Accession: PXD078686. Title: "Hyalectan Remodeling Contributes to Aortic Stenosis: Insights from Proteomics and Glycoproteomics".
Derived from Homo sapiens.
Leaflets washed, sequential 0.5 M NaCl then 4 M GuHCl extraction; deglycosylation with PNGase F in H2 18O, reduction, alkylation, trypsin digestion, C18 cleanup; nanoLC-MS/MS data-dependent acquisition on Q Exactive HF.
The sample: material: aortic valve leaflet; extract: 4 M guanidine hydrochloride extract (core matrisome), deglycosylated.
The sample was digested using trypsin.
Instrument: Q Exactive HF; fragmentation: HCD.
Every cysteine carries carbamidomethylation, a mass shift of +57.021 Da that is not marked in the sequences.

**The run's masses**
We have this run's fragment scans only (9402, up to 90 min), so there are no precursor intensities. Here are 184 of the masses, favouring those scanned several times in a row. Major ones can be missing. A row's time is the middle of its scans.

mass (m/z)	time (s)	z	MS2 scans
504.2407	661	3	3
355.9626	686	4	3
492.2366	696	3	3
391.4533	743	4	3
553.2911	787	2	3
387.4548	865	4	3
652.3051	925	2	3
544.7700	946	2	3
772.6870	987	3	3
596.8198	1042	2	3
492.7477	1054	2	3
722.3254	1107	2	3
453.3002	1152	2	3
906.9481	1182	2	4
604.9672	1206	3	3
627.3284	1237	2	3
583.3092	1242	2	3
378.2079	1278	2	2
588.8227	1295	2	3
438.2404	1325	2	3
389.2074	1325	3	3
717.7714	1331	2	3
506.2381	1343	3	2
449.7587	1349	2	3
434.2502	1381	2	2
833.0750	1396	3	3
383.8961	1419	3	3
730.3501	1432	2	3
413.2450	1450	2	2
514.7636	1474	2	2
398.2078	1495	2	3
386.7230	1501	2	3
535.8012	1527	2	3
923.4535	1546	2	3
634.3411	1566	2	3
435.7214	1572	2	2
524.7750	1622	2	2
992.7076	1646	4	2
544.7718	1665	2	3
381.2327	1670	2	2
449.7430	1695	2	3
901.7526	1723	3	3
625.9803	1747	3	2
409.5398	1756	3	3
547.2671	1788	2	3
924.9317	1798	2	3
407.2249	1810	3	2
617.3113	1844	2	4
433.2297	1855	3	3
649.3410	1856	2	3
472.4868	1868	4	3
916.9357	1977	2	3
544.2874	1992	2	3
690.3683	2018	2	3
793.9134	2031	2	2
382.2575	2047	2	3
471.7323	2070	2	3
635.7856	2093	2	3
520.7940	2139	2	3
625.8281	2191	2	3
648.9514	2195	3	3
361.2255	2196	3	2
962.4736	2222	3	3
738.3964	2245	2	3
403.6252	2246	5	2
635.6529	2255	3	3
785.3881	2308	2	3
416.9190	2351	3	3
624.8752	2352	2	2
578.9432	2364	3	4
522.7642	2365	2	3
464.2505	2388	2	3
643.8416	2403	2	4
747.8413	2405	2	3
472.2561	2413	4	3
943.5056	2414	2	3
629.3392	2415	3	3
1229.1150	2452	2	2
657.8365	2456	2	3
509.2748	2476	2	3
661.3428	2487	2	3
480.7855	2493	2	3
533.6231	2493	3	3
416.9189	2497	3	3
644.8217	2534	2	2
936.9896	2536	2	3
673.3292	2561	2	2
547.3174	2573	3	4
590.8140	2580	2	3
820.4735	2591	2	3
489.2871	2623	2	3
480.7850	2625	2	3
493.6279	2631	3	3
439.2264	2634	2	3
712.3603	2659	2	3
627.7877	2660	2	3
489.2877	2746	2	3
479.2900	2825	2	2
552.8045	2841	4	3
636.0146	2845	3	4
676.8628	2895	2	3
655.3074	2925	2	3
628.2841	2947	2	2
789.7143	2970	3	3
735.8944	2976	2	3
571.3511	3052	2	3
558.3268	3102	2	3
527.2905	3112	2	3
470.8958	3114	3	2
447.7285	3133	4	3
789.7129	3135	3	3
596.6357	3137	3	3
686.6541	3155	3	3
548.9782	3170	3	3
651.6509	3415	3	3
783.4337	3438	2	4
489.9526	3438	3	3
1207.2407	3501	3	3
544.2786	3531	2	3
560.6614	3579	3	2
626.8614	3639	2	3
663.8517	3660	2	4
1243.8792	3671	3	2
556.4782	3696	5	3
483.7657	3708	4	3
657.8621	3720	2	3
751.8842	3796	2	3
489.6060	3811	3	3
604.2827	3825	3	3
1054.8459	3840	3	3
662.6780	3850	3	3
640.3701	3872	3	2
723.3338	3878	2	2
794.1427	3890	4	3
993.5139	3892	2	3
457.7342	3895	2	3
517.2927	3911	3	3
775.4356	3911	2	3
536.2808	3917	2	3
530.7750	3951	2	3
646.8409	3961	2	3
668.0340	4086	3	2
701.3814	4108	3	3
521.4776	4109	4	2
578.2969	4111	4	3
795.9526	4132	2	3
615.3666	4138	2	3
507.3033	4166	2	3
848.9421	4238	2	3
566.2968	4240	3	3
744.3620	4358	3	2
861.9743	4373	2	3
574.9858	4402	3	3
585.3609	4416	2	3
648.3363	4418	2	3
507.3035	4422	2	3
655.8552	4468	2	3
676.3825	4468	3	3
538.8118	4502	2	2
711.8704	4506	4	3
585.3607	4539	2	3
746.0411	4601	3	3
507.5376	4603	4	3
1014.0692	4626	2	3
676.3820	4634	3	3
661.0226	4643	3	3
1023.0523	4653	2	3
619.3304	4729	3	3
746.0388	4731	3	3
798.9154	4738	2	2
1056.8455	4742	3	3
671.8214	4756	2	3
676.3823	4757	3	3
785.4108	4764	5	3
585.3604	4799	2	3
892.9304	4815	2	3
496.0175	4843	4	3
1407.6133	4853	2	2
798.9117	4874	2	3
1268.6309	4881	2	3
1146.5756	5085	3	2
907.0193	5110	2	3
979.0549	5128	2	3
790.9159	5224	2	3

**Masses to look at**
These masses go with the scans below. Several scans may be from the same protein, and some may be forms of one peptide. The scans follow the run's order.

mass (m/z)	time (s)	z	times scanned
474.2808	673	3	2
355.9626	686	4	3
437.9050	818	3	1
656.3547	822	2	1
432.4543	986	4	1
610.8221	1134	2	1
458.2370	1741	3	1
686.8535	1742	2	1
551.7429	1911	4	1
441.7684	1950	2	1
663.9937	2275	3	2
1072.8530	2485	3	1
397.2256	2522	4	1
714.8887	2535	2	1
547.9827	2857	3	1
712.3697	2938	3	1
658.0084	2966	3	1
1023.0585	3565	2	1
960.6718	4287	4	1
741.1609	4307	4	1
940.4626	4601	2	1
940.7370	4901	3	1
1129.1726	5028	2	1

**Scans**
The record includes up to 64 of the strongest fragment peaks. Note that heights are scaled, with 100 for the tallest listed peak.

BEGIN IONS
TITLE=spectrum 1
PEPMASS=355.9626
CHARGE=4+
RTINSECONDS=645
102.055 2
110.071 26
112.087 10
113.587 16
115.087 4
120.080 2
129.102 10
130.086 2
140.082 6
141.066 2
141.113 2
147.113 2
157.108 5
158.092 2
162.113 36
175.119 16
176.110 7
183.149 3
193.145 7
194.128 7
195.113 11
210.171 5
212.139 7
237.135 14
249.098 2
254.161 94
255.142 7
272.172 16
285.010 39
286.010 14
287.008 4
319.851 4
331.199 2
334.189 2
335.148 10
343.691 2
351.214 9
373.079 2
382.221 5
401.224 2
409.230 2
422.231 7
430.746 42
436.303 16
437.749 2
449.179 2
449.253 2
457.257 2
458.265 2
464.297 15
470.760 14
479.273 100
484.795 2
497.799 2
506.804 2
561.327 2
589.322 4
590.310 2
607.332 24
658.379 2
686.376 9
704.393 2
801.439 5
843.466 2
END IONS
Identified fragments: y1 +R = 175.119 | y2 +P = 272.172 | y3 +H = 409.230 | y5 +PT = 607.332 | y6^2+ +R = 382.221 | y7^2+ +P = 430.746 | y8^2+ +P = 479.273 | y8^3+ = 319.851 | b2 +RP = 254.161 | b3 +P = 351.214 | b3^2+ = 176.110 | b4 +L = 464.297 | b9^2+ = 506.804 | y1-H2O = 157.108 | y1-NH3 = 158.092 | y2-NH3 = 255.142 | y5-H2O = 589.322 | y5-NH3 = 590.310 | y7-NH3 = 843.466 | y7-NH3^2+ = 422.231 | y8-NH3^2+ = 470.760 | b2-NH3 = 237.135 | b3-NH3 = 334.189 | b9-H2O^2+ = 497.799 | a4 = 436.303 | internal-PP = 195.113 | internal-PPRPTH = 686.376 | immonium H = 110.071 | immonium R-NH3 = 112.087
Potential peptides:
  RPPLPPRPTHPR - 0.99

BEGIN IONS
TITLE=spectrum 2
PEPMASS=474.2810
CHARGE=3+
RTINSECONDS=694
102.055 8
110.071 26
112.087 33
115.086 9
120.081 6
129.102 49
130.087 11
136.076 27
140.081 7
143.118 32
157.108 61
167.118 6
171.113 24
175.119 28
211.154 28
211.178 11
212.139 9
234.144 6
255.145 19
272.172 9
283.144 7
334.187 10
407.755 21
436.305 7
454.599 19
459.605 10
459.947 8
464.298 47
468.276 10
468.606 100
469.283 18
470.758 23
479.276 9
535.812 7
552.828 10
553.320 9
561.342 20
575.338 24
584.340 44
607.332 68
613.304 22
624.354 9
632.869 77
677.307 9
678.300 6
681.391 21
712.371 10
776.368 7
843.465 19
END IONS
The same neutral mass as scan 1, in a different charge state. Recurring here: that scan's b4, y1, y2, y5 and y8^2+.
Identified fragments: y1 +R = 175.119 | y2 +P = 272.172 | y5 +PTH = 607.332 | y8^2+ +PPR = 479.276 | y9^2+ +L = 535.812 | y10^2+ +P = 584.340 | y11^2+ +P = 632.869 | b4 = 464.298 | b7^2+ +PPR = 407.755 | b10^2+ +PTH = 575.338 | y1-H2O = 157.108 | y2-NH3 = 255.145 | y7-NH3 = 843.465 | y8-NH3^2+ = 470.758 | y11-NH3^2+ = 624.354 | b3-NH3 = 334.187 | a4 = 436.305 | precursor-H2O^3+ = 468.276 | precursor-NH3^3+ = 468.606 | immonium H = 110.071 | immonium R-NH3 = 112.087
Potential peptides:
  RPPLPPRPTHPR - 0.99

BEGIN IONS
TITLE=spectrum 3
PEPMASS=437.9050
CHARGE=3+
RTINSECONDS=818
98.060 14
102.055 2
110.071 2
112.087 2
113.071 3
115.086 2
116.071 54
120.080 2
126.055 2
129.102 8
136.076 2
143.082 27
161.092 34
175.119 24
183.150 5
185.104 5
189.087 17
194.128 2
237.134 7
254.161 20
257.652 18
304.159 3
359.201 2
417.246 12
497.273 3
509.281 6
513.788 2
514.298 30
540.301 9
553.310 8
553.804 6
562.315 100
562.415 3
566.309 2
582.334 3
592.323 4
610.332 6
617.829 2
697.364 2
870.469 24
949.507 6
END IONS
Identified fragments: y1 +R = 175.119 | y2 +E = 304.159 | y3 +L = 417.246 | y4 +P = 514.298 | y4^2+ = 257.652 | y8 = 870.469 | y9^2+ +R = 513.788 | y10^2+ +P = 562.315 | b2 +ST = 189.087 | b7 = 697.364 | y4-NH3 = 497.273 | y10-H2O^2+ = 553.310 | y10-NH3^2+ = 553.804 | a2 = 161.092 | internal-PR = 254.161 | internal-PRPTG = 509.281 | internal-PRPTGT = 610.332 | immonium E = 102.055 | immonium R-NH3 = 112.087
Potential peptides:
  STPRPTGTPLER - 0.99

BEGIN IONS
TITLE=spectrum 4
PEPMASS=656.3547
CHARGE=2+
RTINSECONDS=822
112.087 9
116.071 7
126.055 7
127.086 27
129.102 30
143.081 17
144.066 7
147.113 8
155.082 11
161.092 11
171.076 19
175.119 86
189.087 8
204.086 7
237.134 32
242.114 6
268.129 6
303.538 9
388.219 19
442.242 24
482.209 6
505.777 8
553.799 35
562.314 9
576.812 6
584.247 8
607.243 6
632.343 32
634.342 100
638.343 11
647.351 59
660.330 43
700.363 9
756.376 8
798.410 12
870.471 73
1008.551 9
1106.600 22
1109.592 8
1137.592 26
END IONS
The same neutral mass as scan 3, at another charge and at about the same time. Recurring here: that scan's b2, y1, y8 and y10^2+.
Identified fragments: y1 +R = 175.119 | y8 = 870.471 | y10^2+ +PR = 562.314 | b2 +ST = 189.087 | b4 +PR = 442.242 | b8 = 798.410 | b10 +PL = 1008.551 | b11 +E = 1137.592 | y10-NH3 = 1106.600 | y10-NH3^2+ = 553.799 | b2-H2O = 171.076 | b3-H2O = 268.129 | a2 = 161.092 | a11 = 1109.592 | precursor-H2O^2+ = 647.351 | immonium R-NH3 = 112.087
Potential peptides:
  STPRPTGTPLER - 0.90

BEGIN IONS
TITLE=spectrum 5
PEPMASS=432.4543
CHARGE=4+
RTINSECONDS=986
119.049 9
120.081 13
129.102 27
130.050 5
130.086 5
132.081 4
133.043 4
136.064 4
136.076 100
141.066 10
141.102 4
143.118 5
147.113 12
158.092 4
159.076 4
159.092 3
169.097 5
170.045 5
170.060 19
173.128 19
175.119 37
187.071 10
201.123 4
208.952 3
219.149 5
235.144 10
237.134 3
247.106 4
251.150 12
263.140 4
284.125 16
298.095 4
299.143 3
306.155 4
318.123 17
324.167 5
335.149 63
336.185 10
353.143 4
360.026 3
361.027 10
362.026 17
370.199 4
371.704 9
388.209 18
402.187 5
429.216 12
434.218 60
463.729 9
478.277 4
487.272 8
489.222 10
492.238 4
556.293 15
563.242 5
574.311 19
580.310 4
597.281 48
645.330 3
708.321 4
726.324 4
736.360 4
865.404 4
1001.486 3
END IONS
Identified fragments: y1 +R = 175.119 | y2 +C = 335.149 | y3 +V = 434.218 | y4 +Y = 597.281 | y4^2+ = 299.143 | y5 +E = 726.324 | b2 +LH = 251.150 | b3 +H = 388.209 | b4 +V = 487.272 | b5 +S = 574.311 | b6^2+ +P = 336.185 | b7^2+ +A = 371.704 | b8^2+ +D = 429.216 | b10 +SG = 1001.486 | y1-NH3 = 158.092 | y2-NH3 = 318.123 | y5-H2O = 708.321 | b3-H2O = 370.199 | b5-H2O = 556.293 | b9-H2O^2+ = 463.729 | b10-H2O^2+ = 492.238 | internal-PA-CO = 141.102 | internal-AD-CO = 159.076 | internal-PA = 169.097 | internal-AD = 187.071 | internal-YV-CO = 235.144 | internal-HV = 237.134 | internal-YV = 263.140 | internal-PAD = 284.125 | internal-HVS-H2O = 306.155 | internal-HVS = 324.167 | immonium C(cam) = 133.043 | immonium Y = 136.076
Potential peptides:
  LHHVSPADSGEYVCR - 0.99

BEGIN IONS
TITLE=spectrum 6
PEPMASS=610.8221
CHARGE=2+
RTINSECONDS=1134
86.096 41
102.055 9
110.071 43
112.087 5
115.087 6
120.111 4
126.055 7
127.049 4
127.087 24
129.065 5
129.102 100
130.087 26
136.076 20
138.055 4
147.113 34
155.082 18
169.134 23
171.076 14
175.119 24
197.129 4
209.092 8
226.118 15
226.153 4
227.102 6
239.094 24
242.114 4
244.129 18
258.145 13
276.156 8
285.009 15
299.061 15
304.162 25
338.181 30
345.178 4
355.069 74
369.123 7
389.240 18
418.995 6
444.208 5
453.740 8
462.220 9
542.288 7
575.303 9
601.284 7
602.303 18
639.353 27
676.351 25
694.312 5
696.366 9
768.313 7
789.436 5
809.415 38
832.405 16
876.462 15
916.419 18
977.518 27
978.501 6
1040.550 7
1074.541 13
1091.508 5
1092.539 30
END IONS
Identified fragments: y1 +K = 147.113 | y2 +E = 276.156 | y3 +L = 389.240 | y5 +GE = 575.303 | y6 +T = 676.351 | y7 +I = 789.436 | y8 +S = 876.462 | y9 +T = 977.518 | y10 +D = 1092.539 | b2 +KD = 244.129 | b3 +T = 345.178 | b8 = 832.405 | b10 +LE = 1074.541 | y1-H2O = 129.102 | y1-NH3 = 130.087 | y2-H2O = 258.145 | b2-H2O = 226.118 | b2-NH3 = 227.102 | precursor-NH3^2+ = 602.303 | immonium L/I = 86.096 | immonium E = 102.055
Potential peptides:
  KDTSITGELEK - 0.99

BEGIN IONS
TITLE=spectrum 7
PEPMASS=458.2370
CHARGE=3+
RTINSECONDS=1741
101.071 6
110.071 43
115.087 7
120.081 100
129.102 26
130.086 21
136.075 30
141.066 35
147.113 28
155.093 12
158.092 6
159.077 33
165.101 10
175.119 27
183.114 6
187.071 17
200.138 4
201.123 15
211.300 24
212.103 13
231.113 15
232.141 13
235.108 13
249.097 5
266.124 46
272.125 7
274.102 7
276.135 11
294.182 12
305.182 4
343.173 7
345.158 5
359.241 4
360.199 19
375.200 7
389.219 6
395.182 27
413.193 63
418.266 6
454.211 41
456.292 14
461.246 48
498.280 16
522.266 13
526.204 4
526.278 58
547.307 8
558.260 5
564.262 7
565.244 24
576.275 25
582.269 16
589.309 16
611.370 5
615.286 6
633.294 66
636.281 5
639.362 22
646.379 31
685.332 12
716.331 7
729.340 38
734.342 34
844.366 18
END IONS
Identified fragments: y1 +R = 175.119 | y2 +G = 232.141 | y3 +Q = 360.199 | y4 +T = 461.246 | y5 +D = 576.275 | y6 +G = 633.294 | y7 +T = 734.342 | b2 +HQ = 266.124 | b3 +F = 413.193 | b4 +L = 526.278 | b5 +L = 639.362 | y1-NH3 = 158.092 | y3-NH3 = 343.173 | y5-H2O = 558.260 | y6-H2O = 615.286 | y7-H2O = 716.331 | b2-NH3 = 249.097 | b3-H2O = 395.182 | a4 = 498.280 | a5 = 611.370 | internal-TG-H2O = 141.066 | internal-TG = 159.077 | internal-TGD = 274.102 | internal-QF = 276.135 | internal-QFL = 389.219 | immonium Q = 101.071 | immonium H = 110.071 | immonium F = 120.081
Potential peptides:
  HQFLLTGDTQGR - 0.99
Probable co-eluting peptide: ADFQCFK (2+, m/z 458.20): y1 = 147.113 | b2 = 187.071 | y2 = 294.182 | y3 = 454.211 | y4 = 582.269 | y5 = 729.340 | y6 = 844.366

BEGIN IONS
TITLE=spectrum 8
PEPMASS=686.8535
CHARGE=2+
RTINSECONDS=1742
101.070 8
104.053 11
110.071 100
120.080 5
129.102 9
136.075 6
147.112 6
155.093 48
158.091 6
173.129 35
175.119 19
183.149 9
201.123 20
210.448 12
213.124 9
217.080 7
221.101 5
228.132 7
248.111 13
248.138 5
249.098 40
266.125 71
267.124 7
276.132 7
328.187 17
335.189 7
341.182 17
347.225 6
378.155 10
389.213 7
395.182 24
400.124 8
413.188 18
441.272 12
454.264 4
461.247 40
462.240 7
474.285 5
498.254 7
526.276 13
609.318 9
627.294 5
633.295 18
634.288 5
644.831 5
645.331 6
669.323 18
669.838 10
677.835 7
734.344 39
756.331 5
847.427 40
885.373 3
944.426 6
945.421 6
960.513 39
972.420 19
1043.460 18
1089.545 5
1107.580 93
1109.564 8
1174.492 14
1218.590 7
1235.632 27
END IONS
The same neutral mass as scan 7, at another charge and at about the same time. Shared peaks include scan 7's b2, b4, y1, y4, y6 and y7.
Identified fragments: y1 +R = 175.119 | y4 +TQG = 461.247 | y6 +GD = 633.295 | y7 +T = 734.344 | y8 +L = 847.427 | y9 +L = 960.513 | y10 +F = 1107.580 | y11 +Q = 1235.632 | b2 +HQ = 266.125 | b4 +FL = 526.276 | y1-NH3 = 158.091 | y11-H2O^2+ = 609.318 | b2-H2O = 248.111 | b2-NH3 = 249.098 | b3-H2O = 395.182 | b9-H2O^2+ = 498.254 | internal-QF-CO = 248.138 | internal-QF = 276.132 | immonium Q = 101.070 | immonium H = 110.071 | immonium F = 120.080
Potential peptides:
  HQFLLTGDTQGR - 0.99

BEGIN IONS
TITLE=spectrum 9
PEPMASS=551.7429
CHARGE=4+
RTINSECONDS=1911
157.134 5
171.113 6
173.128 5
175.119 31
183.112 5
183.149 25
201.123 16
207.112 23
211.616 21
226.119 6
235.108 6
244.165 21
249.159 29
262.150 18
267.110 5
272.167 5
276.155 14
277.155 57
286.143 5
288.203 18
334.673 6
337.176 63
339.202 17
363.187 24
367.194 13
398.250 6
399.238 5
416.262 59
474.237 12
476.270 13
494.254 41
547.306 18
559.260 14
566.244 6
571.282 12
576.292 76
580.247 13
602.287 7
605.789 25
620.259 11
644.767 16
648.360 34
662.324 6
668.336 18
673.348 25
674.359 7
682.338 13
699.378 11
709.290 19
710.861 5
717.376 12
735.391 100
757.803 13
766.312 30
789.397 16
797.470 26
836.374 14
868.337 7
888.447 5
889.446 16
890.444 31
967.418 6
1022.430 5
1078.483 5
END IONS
Identified fragments: y1 +R = 175.119 | y2 +L = 288.203 | y3 +Q = 416.262 | y4 +C = 576.292 | y5 +P = 673.348 | y5^2+ = 337.176 | b9 = 1022.430 | b10^2+ +H = 580.247 | b11^2+ +E = 644.767 | b12^2+ +E = 709.290 | b13^2+ +N = 766.312 | y3-H2O = 398.250 | y3-NH3 = 399.238 | y4-NH3 = 559.260 | b13-NH3^2+ = 757.803 | internal-GDL = 286.143
Potential peptides:
  DGFKGDLCEHEENPCQLR - 0.99

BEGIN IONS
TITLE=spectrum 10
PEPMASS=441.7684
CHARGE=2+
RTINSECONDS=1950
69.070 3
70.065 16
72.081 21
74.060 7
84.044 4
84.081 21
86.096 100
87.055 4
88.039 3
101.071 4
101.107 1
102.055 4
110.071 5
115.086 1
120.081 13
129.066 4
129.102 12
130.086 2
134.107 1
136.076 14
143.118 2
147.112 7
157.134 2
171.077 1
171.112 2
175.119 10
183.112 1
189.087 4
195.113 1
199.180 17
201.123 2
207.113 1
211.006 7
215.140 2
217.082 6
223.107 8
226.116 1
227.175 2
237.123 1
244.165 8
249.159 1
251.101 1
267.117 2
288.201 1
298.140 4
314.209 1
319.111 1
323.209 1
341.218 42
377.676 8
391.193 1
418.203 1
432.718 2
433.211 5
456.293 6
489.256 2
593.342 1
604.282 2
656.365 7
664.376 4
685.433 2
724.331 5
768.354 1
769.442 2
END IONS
Identified fragments: y1 +K = 147.112 | y2 +P = 244.165 | y3 +P = 341.218 | y6 +DSI = 656.365 | y7 +L = 769.442 | b2 +IL = 227.175 | y1-H2O = 129.102 | y1-NH3 = 130.086 | y3-H2O = 323.209 | a2 = 199.180 | a3 = 314.209 | internal-SI-H2O = 183.112 | internal-PP = 195.113 | internal-SI = 201.123 | immonium P = 70.065 | immonium K-NH3 = 84.081 | immonium L/I = 86.096 | immonium D = 88.039 | immonium K = 101.107
Potential peptides:
  ILDSIPPK - 0.98

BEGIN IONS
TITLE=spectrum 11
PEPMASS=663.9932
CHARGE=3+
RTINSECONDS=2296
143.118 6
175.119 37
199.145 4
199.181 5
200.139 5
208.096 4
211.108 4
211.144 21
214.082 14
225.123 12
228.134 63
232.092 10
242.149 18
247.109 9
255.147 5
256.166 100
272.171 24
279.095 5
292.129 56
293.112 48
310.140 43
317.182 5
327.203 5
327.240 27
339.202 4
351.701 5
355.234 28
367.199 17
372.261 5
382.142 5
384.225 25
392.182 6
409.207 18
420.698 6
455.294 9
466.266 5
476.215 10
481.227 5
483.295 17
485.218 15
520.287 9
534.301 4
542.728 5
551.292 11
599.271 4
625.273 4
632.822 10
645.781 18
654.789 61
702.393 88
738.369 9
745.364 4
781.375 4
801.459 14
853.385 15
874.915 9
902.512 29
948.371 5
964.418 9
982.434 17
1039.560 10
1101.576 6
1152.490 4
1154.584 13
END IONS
Identified fragments: y1 +R = 175.119 | y2 +P = 272.171 | y4 +YV = 534.301 | y6 +PA = 702.393 | y6^2+ = 351.701 | y7 +V = 801.459 | y8 +T = 902.512 | y9 +H = 1039.560 | y9^2+ = 520.287 | y10 +D = 1154.584 | y15^2+ = 874.915 | b2 +IQ = 242.149 | y2-NH3 = 255.147 | y11-H2O^2+ = 632.822 | b2-NH3 = 225.123
Potential peptides:
  IQSTYDQDHTVPAYVPR - 0.99

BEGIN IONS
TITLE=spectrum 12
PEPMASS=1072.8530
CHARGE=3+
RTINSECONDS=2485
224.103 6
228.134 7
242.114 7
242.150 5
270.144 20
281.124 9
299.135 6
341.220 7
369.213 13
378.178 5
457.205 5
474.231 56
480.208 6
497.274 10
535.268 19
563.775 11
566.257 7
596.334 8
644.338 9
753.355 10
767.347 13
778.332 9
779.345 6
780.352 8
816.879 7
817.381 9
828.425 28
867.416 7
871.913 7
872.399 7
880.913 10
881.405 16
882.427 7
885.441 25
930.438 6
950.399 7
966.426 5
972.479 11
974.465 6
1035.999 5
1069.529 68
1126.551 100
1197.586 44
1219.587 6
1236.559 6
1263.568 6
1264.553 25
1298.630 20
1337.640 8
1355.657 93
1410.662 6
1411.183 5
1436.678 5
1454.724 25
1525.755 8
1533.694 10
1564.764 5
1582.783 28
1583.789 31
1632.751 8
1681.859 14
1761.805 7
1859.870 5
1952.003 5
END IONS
Identified fragments: no assignments
Potential peptides: none found

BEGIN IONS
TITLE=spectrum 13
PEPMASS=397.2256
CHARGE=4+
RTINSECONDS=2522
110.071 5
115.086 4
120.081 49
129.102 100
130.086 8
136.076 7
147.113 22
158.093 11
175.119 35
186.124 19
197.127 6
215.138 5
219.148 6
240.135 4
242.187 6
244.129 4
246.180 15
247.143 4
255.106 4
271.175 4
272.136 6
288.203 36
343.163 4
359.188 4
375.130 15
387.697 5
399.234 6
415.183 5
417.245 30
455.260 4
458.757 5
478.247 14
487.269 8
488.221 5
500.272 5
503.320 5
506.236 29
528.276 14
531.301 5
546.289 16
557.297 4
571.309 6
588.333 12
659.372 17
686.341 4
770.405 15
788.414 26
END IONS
Identified fragments: y1 +R = 175.119 | y2 +L = 288.203 | y3 +E = 417.245 | y4 +E = 546.289 | y5 +L = 659.372 | y6 +E = 788.414 | y7^2+ +K = 458.757 | y8^2+ +G = 487.269 | b2 +LK = 242.187 | b4 +EE = 500.272 | y1-NH3 = 158.093 | y2-NH3 = 271.175 | y3-H2O = 399.234 | y4-H2O = 528.276 | y6-H2O = 770.405 | b8-H2O^2+ = 455.260
Potential peptides:
  LKEEIGKELEELR - 0.99

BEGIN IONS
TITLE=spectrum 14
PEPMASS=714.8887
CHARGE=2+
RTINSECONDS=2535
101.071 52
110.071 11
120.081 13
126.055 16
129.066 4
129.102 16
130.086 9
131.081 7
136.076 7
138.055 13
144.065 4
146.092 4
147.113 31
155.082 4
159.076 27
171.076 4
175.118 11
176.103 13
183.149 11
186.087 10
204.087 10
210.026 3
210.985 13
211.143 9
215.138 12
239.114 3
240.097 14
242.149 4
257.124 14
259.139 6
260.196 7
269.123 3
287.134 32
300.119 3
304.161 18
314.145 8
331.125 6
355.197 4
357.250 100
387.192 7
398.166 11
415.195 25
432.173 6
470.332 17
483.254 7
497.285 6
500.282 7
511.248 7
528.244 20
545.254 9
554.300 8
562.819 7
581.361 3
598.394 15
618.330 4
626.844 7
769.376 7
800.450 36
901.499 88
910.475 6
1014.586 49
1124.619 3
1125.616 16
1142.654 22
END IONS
Identified fragments: y1 +K = 147.113 | y2 +I = 260.196 | y3 +P = 357.250 | y4 +L = 470.332 | y5 +Q = 598.394 | y7 +SD = 800.450 | y8 +T = 901.499 | y9 +L = 1014.586 | y10 +Q = 1142.654 | b2 +TG = 159.076 | b3 +Q = 287.134 | b4 +Q = 415.195 | y1-H2O = 129.102 | y1-NH3 = 130.086 | y5-NH3 = 581.361 | y10-H2O = 1124.619 | y10-NH3 = 1125.616 | y10-H2O^2+ = 562.819 | y11-H2O^2+ = 626.844 | b3-H2O = 269.123 | b4-NH3 = 398.166 | b5-NH3 = 511.248 | a2 = 131.081 | a3 = 259.139 | internal-LP-CO = 183.149 | internal-GQ = 186.087 | internal-LP = 211.143 | internal-LT = 215.138 | internal-QL = 242.149 | internal-QQ = 257.124 | internal-GQQ = 314.145 | internal-SDQ = 331.125 | internal-TSDQ = 432.173 | immonium Q = 101.071
Potential peptides:
  TGQQLTSDQLPIK - 0.99

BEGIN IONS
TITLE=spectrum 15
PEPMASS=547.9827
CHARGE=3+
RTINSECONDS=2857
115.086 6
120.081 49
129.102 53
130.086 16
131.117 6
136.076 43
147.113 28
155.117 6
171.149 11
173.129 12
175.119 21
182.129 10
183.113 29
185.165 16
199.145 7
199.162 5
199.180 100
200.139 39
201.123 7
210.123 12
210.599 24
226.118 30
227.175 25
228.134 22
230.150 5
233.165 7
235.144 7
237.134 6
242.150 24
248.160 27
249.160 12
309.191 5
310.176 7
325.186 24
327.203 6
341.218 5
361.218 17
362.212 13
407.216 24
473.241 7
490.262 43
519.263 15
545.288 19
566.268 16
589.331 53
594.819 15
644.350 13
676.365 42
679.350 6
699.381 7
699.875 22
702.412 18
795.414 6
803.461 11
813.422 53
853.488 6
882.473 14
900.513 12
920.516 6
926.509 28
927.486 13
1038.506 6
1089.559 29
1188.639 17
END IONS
Identified fragments: y1 +K = 147.113 | y2 +T = 248.160 | y5 +NNI = 589.331 | y6 +S = 676.365 | y7 +H = 813.422 | y7^2+ = 407.216 | y8 +L = 926.509 | y9 +Y = 1089.559 | y9^2+ = 545.288 | y10 +V = 1188.639 | y10^2+ = 594.819 | y11^2+ +V = 644.350 | b2 +LL = 227.175 | y1-H2O = 129.102 | y1-NH3 = 130.086 | y2-H2O = 230.150 | y7-H2O = 795.414 | y12-H2O^2+ = 699.381 | y12-NH3^2+ = 699.875 | a2 = 199.180 | internal-VV-CO = 171.149 | internal-VV = 199.145 | internal-QV-CO = 200.139 | internal-QV = 228.134 | internal-LQ = 242.150 | internal-QVV = 327.203 | internal-LQV = 341.218 | internal-QVVY = 490.262 | immonium Y = 136.076
Potential peptides:
  LLQVVYLHSNNITK - 0.99

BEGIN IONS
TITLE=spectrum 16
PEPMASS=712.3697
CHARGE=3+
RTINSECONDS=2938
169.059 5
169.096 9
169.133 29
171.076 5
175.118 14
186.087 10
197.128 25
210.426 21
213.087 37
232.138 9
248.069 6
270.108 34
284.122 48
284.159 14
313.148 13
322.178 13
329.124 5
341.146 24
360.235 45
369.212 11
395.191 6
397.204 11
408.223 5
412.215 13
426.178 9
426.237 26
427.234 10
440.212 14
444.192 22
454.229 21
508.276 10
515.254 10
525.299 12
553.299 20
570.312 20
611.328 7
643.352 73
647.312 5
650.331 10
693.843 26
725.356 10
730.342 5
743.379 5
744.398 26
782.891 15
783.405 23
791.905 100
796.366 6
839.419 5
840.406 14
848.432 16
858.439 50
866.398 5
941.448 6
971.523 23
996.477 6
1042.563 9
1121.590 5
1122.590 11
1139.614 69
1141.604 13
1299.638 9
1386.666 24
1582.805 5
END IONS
Identified fragments: y3 +GRK = 360.235 | y6 +PAD = 643.352 | y6^2+ = 322.178 | y7 +T = 744.398 | y8 +N = 858.439 | y9 +L = 971.523 | y10 +A = 1042.563 | y11 +P = 1139.614 | y11^2+ = 570.312 | y12 +C = 1299.638 | y12^2+ = 650.331 | y13 +S = 1386.666 | y13^2+ = 693.843 | y14^2+ +V = 743.379 | y15 +P = 1582.805 | y15^2+ = 791.905 | y16^2+ +L = 848.432 | b5 = 440.212 | b6 +L = 553.299 | b10 = 996.477 | y11-H2O = 1121.590 | y11-NH3 = 1122.590 | y15-H2O^2+ = 782.891 | a5 = 412.215 | a6 = 525.299 | internal-PA = 169.096 | internal-PV-CO = 169.133 | internal-PV = 197.128 | internal-PD = 213.087 | internal-SC = 248.069 | internal-GPD = 270.108 | internal-PDA = 284.122 | internal-PVS = 284.159 | internal-NTP = 313.148 | internal-CPA = 329.124 | internal-GPDA = 341.146 | internal-LNTP = 426.237 | internal-PVSC = 444.192
Potential peptides:
  VGPDALPVSCPALNTPADGRK - 0.99

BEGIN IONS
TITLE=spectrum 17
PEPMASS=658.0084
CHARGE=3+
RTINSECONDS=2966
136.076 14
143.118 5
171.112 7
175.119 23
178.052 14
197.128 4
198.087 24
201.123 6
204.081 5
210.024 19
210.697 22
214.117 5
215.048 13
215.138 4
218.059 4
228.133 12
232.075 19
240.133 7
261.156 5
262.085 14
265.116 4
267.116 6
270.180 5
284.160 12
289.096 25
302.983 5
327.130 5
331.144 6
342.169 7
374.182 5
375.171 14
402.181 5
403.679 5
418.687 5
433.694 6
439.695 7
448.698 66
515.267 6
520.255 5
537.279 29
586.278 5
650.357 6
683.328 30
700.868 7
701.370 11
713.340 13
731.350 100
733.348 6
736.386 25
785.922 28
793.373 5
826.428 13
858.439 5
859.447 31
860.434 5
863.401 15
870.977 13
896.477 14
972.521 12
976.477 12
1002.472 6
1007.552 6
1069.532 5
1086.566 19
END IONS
Identified fragments: y1 +R = 175.119 | y6 = 731.350 | y7 +K = 859.447 | y8 +L = 972.521 | y9 +N = 1086.566 | y12^2+ +SNL = 700.868 | y13^2+ +A = 736.386 | y14^2+ +V = 785.922 | y16^2+ +GL = 870.977 | b2 +AC = 232.075 | b3 +G = 289.096 | b4 +L = 402.181 | y6-H2O = 713.340 | a2 = 204.081 | internal-GLV = 270.180 | internal-CGL = 331.144 | y12^2+ 13C = 701.370
Potential peptides:
  ACGLVASNLNLKPGECLR - 0.99

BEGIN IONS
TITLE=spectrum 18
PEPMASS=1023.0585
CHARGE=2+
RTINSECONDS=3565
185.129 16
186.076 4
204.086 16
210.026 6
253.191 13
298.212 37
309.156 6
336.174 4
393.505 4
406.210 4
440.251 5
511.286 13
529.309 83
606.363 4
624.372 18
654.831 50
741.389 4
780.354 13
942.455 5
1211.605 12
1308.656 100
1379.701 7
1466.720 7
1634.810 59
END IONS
Identified fragments: y5 = 529.309 | y7 +PD = 741.389 | y9 +SN = 942.455 | y12 +PAT = 1211.605 | y13 +P = 1308.656 | y13^2+ = 654.831 | y14 +A = 1379.701 | y15 +S = 1466.720 | y17 +PA = 1634.810 | b2 +LA = 185.129 | b3 +I = 298.212
Potential peptides:
  LAILPASAPPATSNPDPAVSR - 0.99

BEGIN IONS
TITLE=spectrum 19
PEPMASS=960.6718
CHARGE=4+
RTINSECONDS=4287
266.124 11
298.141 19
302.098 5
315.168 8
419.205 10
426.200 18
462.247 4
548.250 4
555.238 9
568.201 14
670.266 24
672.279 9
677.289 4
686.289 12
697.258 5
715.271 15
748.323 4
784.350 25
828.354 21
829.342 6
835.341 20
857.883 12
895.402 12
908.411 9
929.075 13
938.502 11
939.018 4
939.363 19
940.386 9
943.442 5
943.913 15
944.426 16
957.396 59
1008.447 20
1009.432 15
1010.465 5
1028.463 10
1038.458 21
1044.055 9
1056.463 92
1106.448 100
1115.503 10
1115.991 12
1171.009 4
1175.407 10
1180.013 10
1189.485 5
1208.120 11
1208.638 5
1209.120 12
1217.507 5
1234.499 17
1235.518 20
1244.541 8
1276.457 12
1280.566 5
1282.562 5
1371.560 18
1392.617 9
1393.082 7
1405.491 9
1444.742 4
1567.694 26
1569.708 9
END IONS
Identified fragments: y5 = 672.279 | y6 +Y = 835.341 | b3 +EGD = 302.098 | b5 +HE = 568.201 | b6 +F = 715.271 | b7 +L = 828.354 | b8 +E = 957.396 | b9 +V = 1056.463 | b11 +PE = 1282.562 | b25^3+ = 944.426 | b6-H2O = 697.258 | b9-H2O = 1038.458 | a9 = 1028.463 | internal-PEA = 298.141 | internal-PEAQ = 426.200 | internal-PVHQ = 462.247 | internal-PEAQE = 555.238 | internal-PEAQED = 670.266
Potential peptides:
  EGDHEFLEVPEAQEDVEATFPVHQPGN[Deamidated]YSCSYR via the M+2 peak - 0.55
  EGDHEFLEVPEAQEDVEATFPVHQPGNYSCSYR via the M+3 peak - 0.15
  EGDHEFLEVPEAQEDVEATFPVHQ[Deamidated]PGNYSCSYR via the M+2 peak - 0.10
  EGDHEFLEVPEAQ[Deamidated]EDVEATFPVHQPGNYSCSYR via the M+2 peak - 0.10
A deamidated peptide is hard to tell from a heavier isotope of the unmodified one.

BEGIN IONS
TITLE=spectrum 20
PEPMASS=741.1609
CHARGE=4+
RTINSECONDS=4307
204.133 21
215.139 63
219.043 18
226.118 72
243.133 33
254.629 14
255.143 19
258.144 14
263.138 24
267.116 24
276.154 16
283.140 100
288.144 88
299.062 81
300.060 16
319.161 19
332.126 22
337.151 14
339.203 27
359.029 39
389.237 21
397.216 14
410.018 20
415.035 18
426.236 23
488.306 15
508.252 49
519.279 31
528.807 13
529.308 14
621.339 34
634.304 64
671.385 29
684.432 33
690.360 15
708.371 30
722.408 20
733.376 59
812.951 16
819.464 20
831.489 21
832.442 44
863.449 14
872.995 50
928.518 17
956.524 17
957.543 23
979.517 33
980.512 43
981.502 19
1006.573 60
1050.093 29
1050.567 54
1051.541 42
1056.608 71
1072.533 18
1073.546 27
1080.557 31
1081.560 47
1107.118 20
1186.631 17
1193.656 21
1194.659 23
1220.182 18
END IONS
Identified fragments: y2 +EK = 276.154 | y3 +I = 389.237 | y4 +V = 488.306 | y6 +PV = 684.432 | y7 +F = 831.489 | y9 +PQ = 1056.608 | y9^2+ = 528.807 | y10 +H = 1193.656 | y12^2+ +HL = 722.408 | y15^2+ +STI = 872.995 | y18^2+ +PGI = 1006.573 | y18^3+ = 671.385 | y19^2+ +S = 1050.093 | b2 +LE = 243.133 | b8 = 863.449 | y2-H2O = 258.144 | a2 = 215.139 | internal-PGQ = 283.140 | internal-PQL = 339.203 | internal-PQLS = 426.236 | internal-PGQPQ = 508.252 | y9^2+ 13C = 529.308 | y10 13C = 1194.659
Potential peptides:
  LEPGQPQLSPGISTIHLHPQFPVVIEK - 0.90

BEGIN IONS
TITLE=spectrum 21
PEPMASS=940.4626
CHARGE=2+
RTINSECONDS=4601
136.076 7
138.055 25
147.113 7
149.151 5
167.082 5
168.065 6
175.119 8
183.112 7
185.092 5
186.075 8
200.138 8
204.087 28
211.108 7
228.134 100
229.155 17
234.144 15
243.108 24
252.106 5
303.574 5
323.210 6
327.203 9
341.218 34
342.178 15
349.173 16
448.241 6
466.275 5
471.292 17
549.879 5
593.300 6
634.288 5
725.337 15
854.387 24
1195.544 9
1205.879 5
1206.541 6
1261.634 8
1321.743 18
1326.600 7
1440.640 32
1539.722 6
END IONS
Identified fragments: y1 +K = 147.113 | y2 +S = 234.144 | y3 +D = 349.173 | y4 +V = 448.241 | y6 +NY = 725.337 | y7 +E = 854.387 | y10 +NNI = 1195.544 | y11 +M = 1326.600 | y12 +N = 1440.640 | y13 +V = 1539.722 | b2 +LN = 228.134 | b3 +L = 341.218 | y5-H2O = 593.300 | b2-NH3 = 211.108 | b3-H2O = 323.210 | a2 = 200.138 | internal-NLV = 327.203 | internal-NNI = 342.178 | immonium Y = 136.076
Potential peptides:
  LNLVNMNNIENYVDSK - 0.99

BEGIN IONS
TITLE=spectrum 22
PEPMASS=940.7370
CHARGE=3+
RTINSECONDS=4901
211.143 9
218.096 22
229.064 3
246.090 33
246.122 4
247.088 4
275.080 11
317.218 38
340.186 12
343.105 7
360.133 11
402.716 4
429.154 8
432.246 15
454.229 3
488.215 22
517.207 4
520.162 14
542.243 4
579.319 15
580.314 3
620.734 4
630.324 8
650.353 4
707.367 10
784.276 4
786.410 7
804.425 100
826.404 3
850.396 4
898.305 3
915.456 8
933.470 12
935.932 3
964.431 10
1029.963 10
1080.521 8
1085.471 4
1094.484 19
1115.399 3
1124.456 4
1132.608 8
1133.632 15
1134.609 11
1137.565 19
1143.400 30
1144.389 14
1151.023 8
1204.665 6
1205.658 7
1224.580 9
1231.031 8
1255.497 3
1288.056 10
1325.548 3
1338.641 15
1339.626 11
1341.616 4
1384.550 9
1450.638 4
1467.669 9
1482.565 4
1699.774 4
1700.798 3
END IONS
Identified fragments: y3 +GLK = 317.218 | y4 +D = 432.246 | y5 +F = 579.319 | y6 +A = 650.353 | y7 +G = 707.367 | y8 +P = 804.425 | y8^2+ = 402.716 | y9 +E = 933.470 | y10 +F = 1080.521 | y11 +G = 1137.565 | y12 +S = 1224.580 | y13 +N = 1338.641 | y16 +PLE[Cation:Na] = 1699.774 | y16^2+ = 850.396 | y18^2+ +GN = 935.932 | y19^2+ +G = 964.431 | y20^2+ +M = 1029.963 | y21^2+ +E = 1094.484 | y22^2+ +I = 1151.023 | y23^2+ +C = 1231.031 | y24^2+ +N = 1288.056 | b2 +NM = 246.090 | b3 +N = 360.133 | b4 +C = 520.162 | b13 = 1482.565 | y8-H2O = 786.410 | y9-H2O = 915.456 | y21-H2O^2+ = 1085.471 | b2-NH3 = 229.064 | b3-NH3 = 343.105 | a2 = 218.096 | internal-PL = 211.143 | internal-NC-CO = 247.088 | internal-NC = 275.080 | internal-PGAFD = 488.215 | internal-NCIE = 517.207
Potential peptides:
  NMNCIEMGGNPLENSGFEPGAFDGLK + a sodium ion in place of a proton (+21.982 Da) (site open) - 0.90

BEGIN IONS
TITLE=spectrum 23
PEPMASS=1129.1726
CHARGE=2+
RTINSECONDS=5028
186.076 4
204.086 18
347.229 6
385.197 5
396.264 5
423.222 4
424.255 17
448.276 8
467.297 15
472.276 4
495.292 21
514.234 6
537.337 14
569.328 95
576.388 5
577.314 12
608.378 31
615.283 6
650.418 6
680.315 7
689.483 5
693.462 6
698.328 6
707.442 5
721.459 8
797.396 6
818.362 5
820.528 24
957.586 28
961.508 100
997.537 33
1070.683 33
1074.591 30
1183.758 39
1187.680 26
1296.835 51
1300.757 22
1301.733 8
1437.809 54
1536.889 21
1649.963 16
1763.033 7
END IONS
Identified fragments: y3 +TVK = 347.229 | y4 +T = 448.276 | y5 +E = 577.314 | b6 = 495.292 | b7 +I = 608.378 | b8 +L = 721.459 | b9 +V = 820.528 | b10 +H = 957.586 | b12 +LI = 1183.758 | b13 +I = 1296.835 | a6 = 467.297 | a8 = 693.462 | internal-PLGGV = 424.255 | internal-PLGGVI = 537.337
Potential peptides:
  APLGGVILVHLIIPGLN[Deamidated]ETTVK via the M+2 peak - 0.85

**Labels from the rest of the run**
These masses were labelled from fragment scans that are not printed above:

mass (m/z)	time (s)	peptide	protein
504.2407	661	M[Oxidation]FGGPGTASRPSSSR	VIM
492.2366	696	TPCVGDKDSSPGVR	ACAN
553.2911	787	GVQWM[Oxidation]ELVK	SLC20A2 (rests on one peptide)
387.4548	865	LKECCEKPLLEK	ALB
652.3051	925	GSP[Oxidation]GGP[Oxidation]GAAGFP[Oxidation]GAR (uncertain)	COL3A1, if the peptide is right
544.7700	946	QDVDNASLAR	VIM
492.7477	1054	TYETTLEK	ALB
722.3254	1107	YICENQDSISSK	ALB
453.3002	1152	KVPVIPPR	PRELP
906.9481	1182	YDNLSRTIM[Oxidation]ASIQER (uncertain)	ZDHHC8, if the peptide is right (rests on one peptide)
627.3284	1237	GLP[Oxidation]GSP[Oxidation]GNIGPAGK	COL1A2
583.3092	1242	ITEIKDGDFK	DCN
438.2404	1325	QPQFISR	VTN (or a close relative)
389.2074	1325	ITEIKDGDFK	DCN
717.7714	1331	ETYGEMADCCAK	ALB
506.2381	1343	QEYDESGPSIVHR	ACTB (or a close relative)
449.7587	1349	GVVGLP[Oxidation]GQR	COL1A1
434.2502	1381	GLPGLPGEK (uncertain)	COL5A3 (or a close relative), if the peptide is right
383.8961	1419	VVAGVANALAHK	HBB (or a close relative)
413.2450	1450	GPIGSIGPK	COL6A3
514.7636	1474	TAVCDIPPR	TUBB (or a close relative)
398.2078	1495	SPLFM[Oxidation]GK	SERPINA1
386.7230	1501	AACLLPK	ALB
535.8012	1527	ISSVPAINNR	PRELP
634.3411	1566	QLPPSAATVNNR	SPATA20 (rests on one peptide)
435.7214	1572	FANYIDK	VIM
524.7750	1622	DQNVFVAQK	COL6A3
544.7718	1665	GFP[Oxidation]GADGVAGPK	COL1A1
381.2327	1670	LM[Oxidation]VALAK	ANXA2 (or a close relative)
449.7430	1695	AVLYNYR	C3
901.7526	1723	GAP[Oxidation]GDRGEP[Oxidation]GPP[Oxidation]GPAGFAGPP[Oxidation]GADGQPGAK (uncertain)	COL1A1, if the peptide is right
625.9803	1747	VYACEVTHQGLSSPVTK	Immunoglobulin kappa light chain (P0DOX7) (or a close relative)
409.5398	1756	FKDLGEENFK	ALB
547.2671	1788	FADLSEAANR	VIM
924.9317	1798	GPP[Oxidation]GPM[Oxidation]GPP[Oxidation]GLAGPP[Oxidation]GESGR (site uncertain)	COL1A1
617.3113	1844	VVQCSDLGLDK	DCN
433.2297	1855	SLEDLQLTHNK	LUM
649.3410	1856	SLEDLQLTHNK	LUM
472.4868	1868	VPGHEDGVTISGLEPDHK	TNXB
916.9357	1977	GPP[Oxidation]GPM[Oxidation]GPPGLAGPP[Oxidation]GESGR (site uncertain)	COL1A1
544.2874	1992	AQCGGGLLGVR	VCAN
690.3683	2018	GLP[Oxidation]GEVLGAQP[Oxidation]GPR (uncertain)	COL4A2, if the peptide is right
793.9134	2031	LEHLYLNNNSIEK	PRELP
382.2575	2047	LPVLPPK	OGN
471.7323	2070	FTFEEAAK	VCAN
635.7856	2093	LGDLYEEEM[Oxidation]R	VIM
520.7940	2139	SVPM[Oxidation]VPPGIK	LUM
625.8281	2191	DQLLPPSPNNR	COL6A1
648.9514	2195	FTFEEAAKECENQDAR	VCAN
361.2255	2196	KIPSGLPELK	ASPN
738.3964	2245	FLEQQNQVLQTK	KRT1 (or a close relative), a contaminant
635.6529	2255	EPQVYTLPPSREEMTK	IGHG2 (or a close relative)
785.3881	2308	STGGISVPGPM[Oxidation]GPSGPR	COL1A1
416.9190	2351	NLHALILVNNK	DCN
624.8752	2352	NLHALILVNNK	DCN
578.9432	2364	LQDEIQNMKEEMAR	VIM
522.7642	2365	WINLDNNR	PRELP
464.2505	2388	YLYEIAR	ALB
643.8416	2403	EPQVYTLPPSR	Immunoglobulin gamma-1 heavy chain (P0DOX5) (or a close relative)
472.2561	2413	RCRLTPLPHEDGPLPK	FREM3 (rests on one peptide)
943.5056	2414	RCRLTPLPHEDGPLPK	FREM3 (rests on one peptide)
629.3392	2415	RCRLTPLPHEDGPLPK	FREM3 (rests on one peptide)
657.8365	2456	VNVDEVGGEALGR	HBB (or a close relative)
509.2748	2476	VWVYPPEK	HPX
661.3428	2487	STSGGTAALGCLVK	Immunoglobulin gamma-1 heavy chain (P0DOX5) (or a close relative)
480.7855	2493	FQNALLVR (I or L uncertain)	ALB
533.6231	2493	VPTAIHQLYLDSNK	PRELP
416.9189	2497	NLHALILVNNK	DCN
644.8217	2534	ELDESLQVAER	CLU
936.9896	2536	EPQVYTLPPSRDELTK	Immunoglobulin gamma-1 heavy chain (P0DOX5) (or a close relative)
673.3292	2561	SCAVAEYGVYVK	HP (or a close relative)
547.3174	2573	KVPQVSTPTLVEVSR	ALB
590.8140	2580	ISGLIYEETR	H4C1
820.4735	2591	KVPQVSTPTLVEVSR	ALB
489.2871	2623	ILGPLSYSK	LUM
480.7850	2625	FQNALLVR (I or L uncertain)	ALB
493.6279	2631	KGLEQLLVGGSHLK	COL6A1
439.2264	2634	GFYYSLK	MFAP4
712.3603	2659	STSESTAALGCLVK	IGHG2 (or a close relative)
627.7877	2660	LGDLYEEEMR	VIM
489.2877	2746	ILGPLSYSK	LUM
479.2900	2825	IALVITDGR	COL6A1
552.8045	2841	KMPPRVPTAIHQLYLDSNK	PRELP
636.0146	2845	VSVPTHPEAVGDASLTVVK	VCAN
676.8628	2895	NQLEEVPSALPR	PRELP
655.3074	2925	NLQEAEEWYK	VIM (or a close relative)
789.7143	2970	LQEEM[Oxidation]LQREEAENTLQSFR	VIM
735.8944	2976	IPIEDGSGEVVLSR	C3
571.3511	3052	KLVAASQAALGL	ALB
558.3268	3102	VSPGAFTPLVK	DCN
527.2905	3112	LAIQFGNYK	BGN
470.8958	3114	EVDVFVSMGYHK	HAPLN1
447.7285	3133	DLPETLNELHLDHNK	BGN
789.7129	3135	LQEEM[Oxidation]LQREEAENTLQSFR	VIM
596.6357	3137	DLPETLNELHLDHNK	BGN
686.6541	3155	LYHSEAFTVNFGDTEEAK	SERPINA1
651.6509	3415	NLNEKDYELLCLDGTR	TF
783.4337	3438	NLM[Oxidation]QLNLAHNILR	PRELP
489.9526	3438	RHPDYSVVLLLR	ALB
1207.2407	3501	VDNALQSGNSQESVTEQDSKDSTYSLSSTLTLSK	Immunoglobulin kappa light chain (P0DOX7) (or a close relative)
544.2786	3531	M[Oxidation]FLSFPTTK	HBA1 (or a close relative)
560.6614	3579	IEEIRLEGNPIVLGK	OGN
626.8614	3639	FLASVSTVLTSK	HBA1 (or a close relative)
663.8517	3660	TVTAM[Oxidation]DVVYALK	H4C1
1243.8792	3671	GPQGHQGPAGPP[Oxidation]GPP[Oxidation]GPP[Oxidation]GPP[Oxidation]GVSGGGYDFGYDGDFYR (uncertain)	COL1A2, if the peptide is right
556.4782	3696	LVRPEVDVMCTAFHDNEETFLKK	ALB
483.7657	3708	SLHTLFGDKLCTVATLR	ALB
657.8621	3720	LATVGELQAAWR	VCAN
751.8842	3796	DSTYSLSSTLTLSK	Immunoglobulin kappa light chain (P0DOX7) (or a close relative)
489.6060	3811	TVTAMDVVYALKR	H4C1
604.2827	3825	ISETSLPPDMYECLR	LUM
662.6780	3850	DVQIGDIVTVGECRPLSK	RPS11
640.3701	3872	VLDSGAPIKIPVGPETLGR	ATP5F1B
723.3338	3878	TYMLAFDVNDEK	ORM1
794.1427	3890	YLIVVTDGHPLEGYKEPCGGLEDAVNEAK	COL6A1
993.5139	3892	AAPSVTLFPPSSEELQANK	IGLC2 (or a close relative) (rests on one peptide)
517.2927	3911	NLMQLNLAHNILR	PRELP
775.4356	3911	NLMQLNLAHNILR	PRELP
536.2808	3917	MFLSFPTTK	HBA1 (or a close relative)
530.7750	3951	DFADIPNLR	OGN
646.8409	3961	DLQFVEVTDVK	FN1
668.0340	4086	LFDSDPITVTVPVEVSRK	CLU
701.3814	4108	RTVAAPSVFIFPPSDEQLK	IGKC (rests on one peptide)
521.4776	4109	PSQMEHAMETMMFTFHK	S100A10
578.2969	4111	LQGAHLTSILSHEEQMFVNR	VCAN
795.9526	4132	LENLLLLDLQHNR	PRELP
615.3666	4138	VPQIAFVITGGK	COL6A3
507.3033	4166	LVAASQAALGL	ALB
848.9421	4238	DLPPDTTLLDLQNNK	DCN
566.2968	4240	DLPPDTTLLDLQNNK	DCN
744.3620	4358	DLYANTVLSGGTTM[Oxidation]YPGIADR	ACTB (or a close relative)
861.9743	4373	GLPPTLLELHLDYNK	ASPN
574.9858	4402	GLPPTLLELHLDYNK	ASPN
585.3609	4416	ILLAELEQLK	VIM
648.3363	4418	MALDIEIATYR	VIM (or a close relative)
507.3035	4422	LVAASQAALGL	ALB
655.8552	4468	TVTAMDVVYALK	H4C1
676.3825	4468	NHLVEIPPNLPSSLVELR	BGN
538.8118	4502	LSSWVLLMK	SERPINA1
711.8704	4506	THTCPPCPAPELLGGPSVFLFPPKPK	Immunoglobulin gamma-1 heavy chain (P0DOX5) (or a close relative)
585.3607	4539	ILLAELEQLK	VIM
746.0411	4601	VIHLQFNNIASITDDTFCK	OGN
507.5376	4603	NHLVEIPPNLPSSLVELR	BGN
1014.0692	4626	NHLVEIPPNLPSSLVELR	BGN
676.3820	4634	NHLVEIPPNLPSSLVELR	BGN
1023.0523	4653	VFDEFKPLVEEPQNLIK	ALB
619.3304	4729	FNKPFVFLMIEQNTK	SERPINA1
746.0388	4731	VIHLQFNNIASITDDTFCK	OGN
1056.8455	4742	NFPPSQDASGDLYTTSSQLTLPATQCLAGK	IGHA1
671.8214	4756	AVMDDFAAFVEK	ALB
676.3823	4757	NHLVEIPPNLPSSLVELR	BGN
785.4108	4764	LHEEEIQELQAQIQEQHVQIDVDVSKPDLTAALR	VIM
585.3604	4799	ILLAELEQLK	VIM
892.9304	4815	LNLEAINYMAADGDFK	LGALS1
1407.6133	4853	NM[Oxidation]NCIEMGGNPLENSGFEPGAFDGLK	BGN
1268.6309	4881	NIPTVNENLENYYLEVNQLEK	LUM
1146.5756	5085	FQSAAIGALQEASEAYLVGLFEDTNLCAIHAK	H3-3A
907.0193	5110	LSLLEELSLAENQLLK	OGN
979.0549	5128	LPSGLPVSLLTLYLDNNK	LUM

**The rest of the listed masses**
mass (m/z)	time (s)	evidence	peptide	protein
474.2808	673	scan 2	RPPLPPRPTHPR	ABI3BP
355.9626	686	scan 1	RPPLPPRPTHPR	ABI3BP
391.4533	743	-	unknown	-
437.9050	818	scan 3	STPRPTGTPLER	ABI3BP
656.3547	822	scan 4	STPRPTGTPLER	ABI3BP
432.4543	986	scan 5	LHHVSPADSGEYVCR	HSPG2
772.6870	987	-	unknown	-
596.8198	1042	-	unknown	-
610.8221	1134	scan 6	KDTSITGELEK	MYH11
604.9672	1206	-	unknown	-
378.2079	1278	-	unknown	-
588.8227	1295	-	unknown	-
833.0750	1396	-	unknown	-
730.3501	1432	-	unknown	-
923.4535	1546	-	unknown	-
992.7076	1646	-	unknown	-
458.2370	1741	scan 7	HQFLLTGDTQGR	A1BG
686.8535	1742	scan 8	HQFLLTGDTQGR	A1BG
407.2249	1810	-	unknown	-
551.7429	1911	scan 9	DGFKGDLCEHEENPCQLR	HSPG2
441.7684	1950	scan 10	ILDSIPPK	ABI3BP
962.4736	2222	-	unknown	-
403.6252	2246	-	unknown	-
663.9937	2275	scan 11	IQSTYDQDHTVPAYVPR	ABI3BP
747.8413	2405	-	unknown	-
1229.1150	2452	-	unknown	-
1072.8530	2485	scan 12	unknown	-
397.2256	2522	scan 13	LKEEIGKELEELR	APOA4
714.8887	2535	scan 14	TGQQLTSDQLPIK	ABI3BP
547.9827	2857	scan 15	LLQVVYLHSNNITK	BGN
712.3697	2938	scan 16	VGPDALPVSCPALNTPADGRK	FBLN7
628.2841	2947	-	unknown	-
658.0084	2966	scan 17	ACGLVASNLNLKPGECLR	LGALS1
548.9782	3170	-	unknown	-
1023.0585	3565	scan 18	LAILPASAPPATSNPDPAVSR	ITIH4
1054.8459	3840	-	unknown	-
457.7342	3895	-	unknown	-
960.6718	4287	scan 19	EGDHEFLEVPEAQEDVEATFPVHQPGN[Deamidated]YSCSYR via the M+2 peak (uncertain)	A1BG
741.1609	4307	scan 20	LEPGQPQLSPGISTIHLHPQFPVVIEK	LTBP1
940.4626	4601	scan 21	LNLVNMNNIENYVDSK	FGL2
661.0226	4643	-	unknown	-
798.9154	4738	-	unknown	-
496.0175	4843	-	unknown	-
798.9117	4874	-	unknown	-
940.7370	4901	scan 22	NMNCIEMGGNPLENSGFEPGAFDGLK plus a sodium ion in place of a proton (+21.982 Da), site not determined	BGN
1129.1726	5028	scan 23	APLGGVILVHLIIPGLN[Deamidated]ETTVK via the M+2 peak	ABI3BP
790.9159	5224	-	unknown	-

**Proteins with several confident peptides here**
- Scans 1, 2, 3, 4, 10, 11, 14 and 23: 6 peptides of Target of Nesh-SH3 (ABI3BP, Q7Z7G0). These scans cover residues 222-238, 265-286, 407-414, 699-710, 741-752 and 1017-1029 of its 1068 residues.
- Scans 5 and 9: 2 peptides of Basement membrane-specific heparan sulfate proteoglycan core protein (HSPG2, P98160). These scans cover residues 2780-2794 and 4133-4150 of its 4391 residues.
- Scans 7, 8 and 19: 2 peptides of Alpha-1B-glycoprotein (A1BG, P04217). These scans cover residues 79-90 and 153-185 of its 495 residues.
- Scans 15 and 22: 2 peptides of Biglycan (BGN, P21810). These scans cover residues 184-209 and 301-314 of its 368 residues.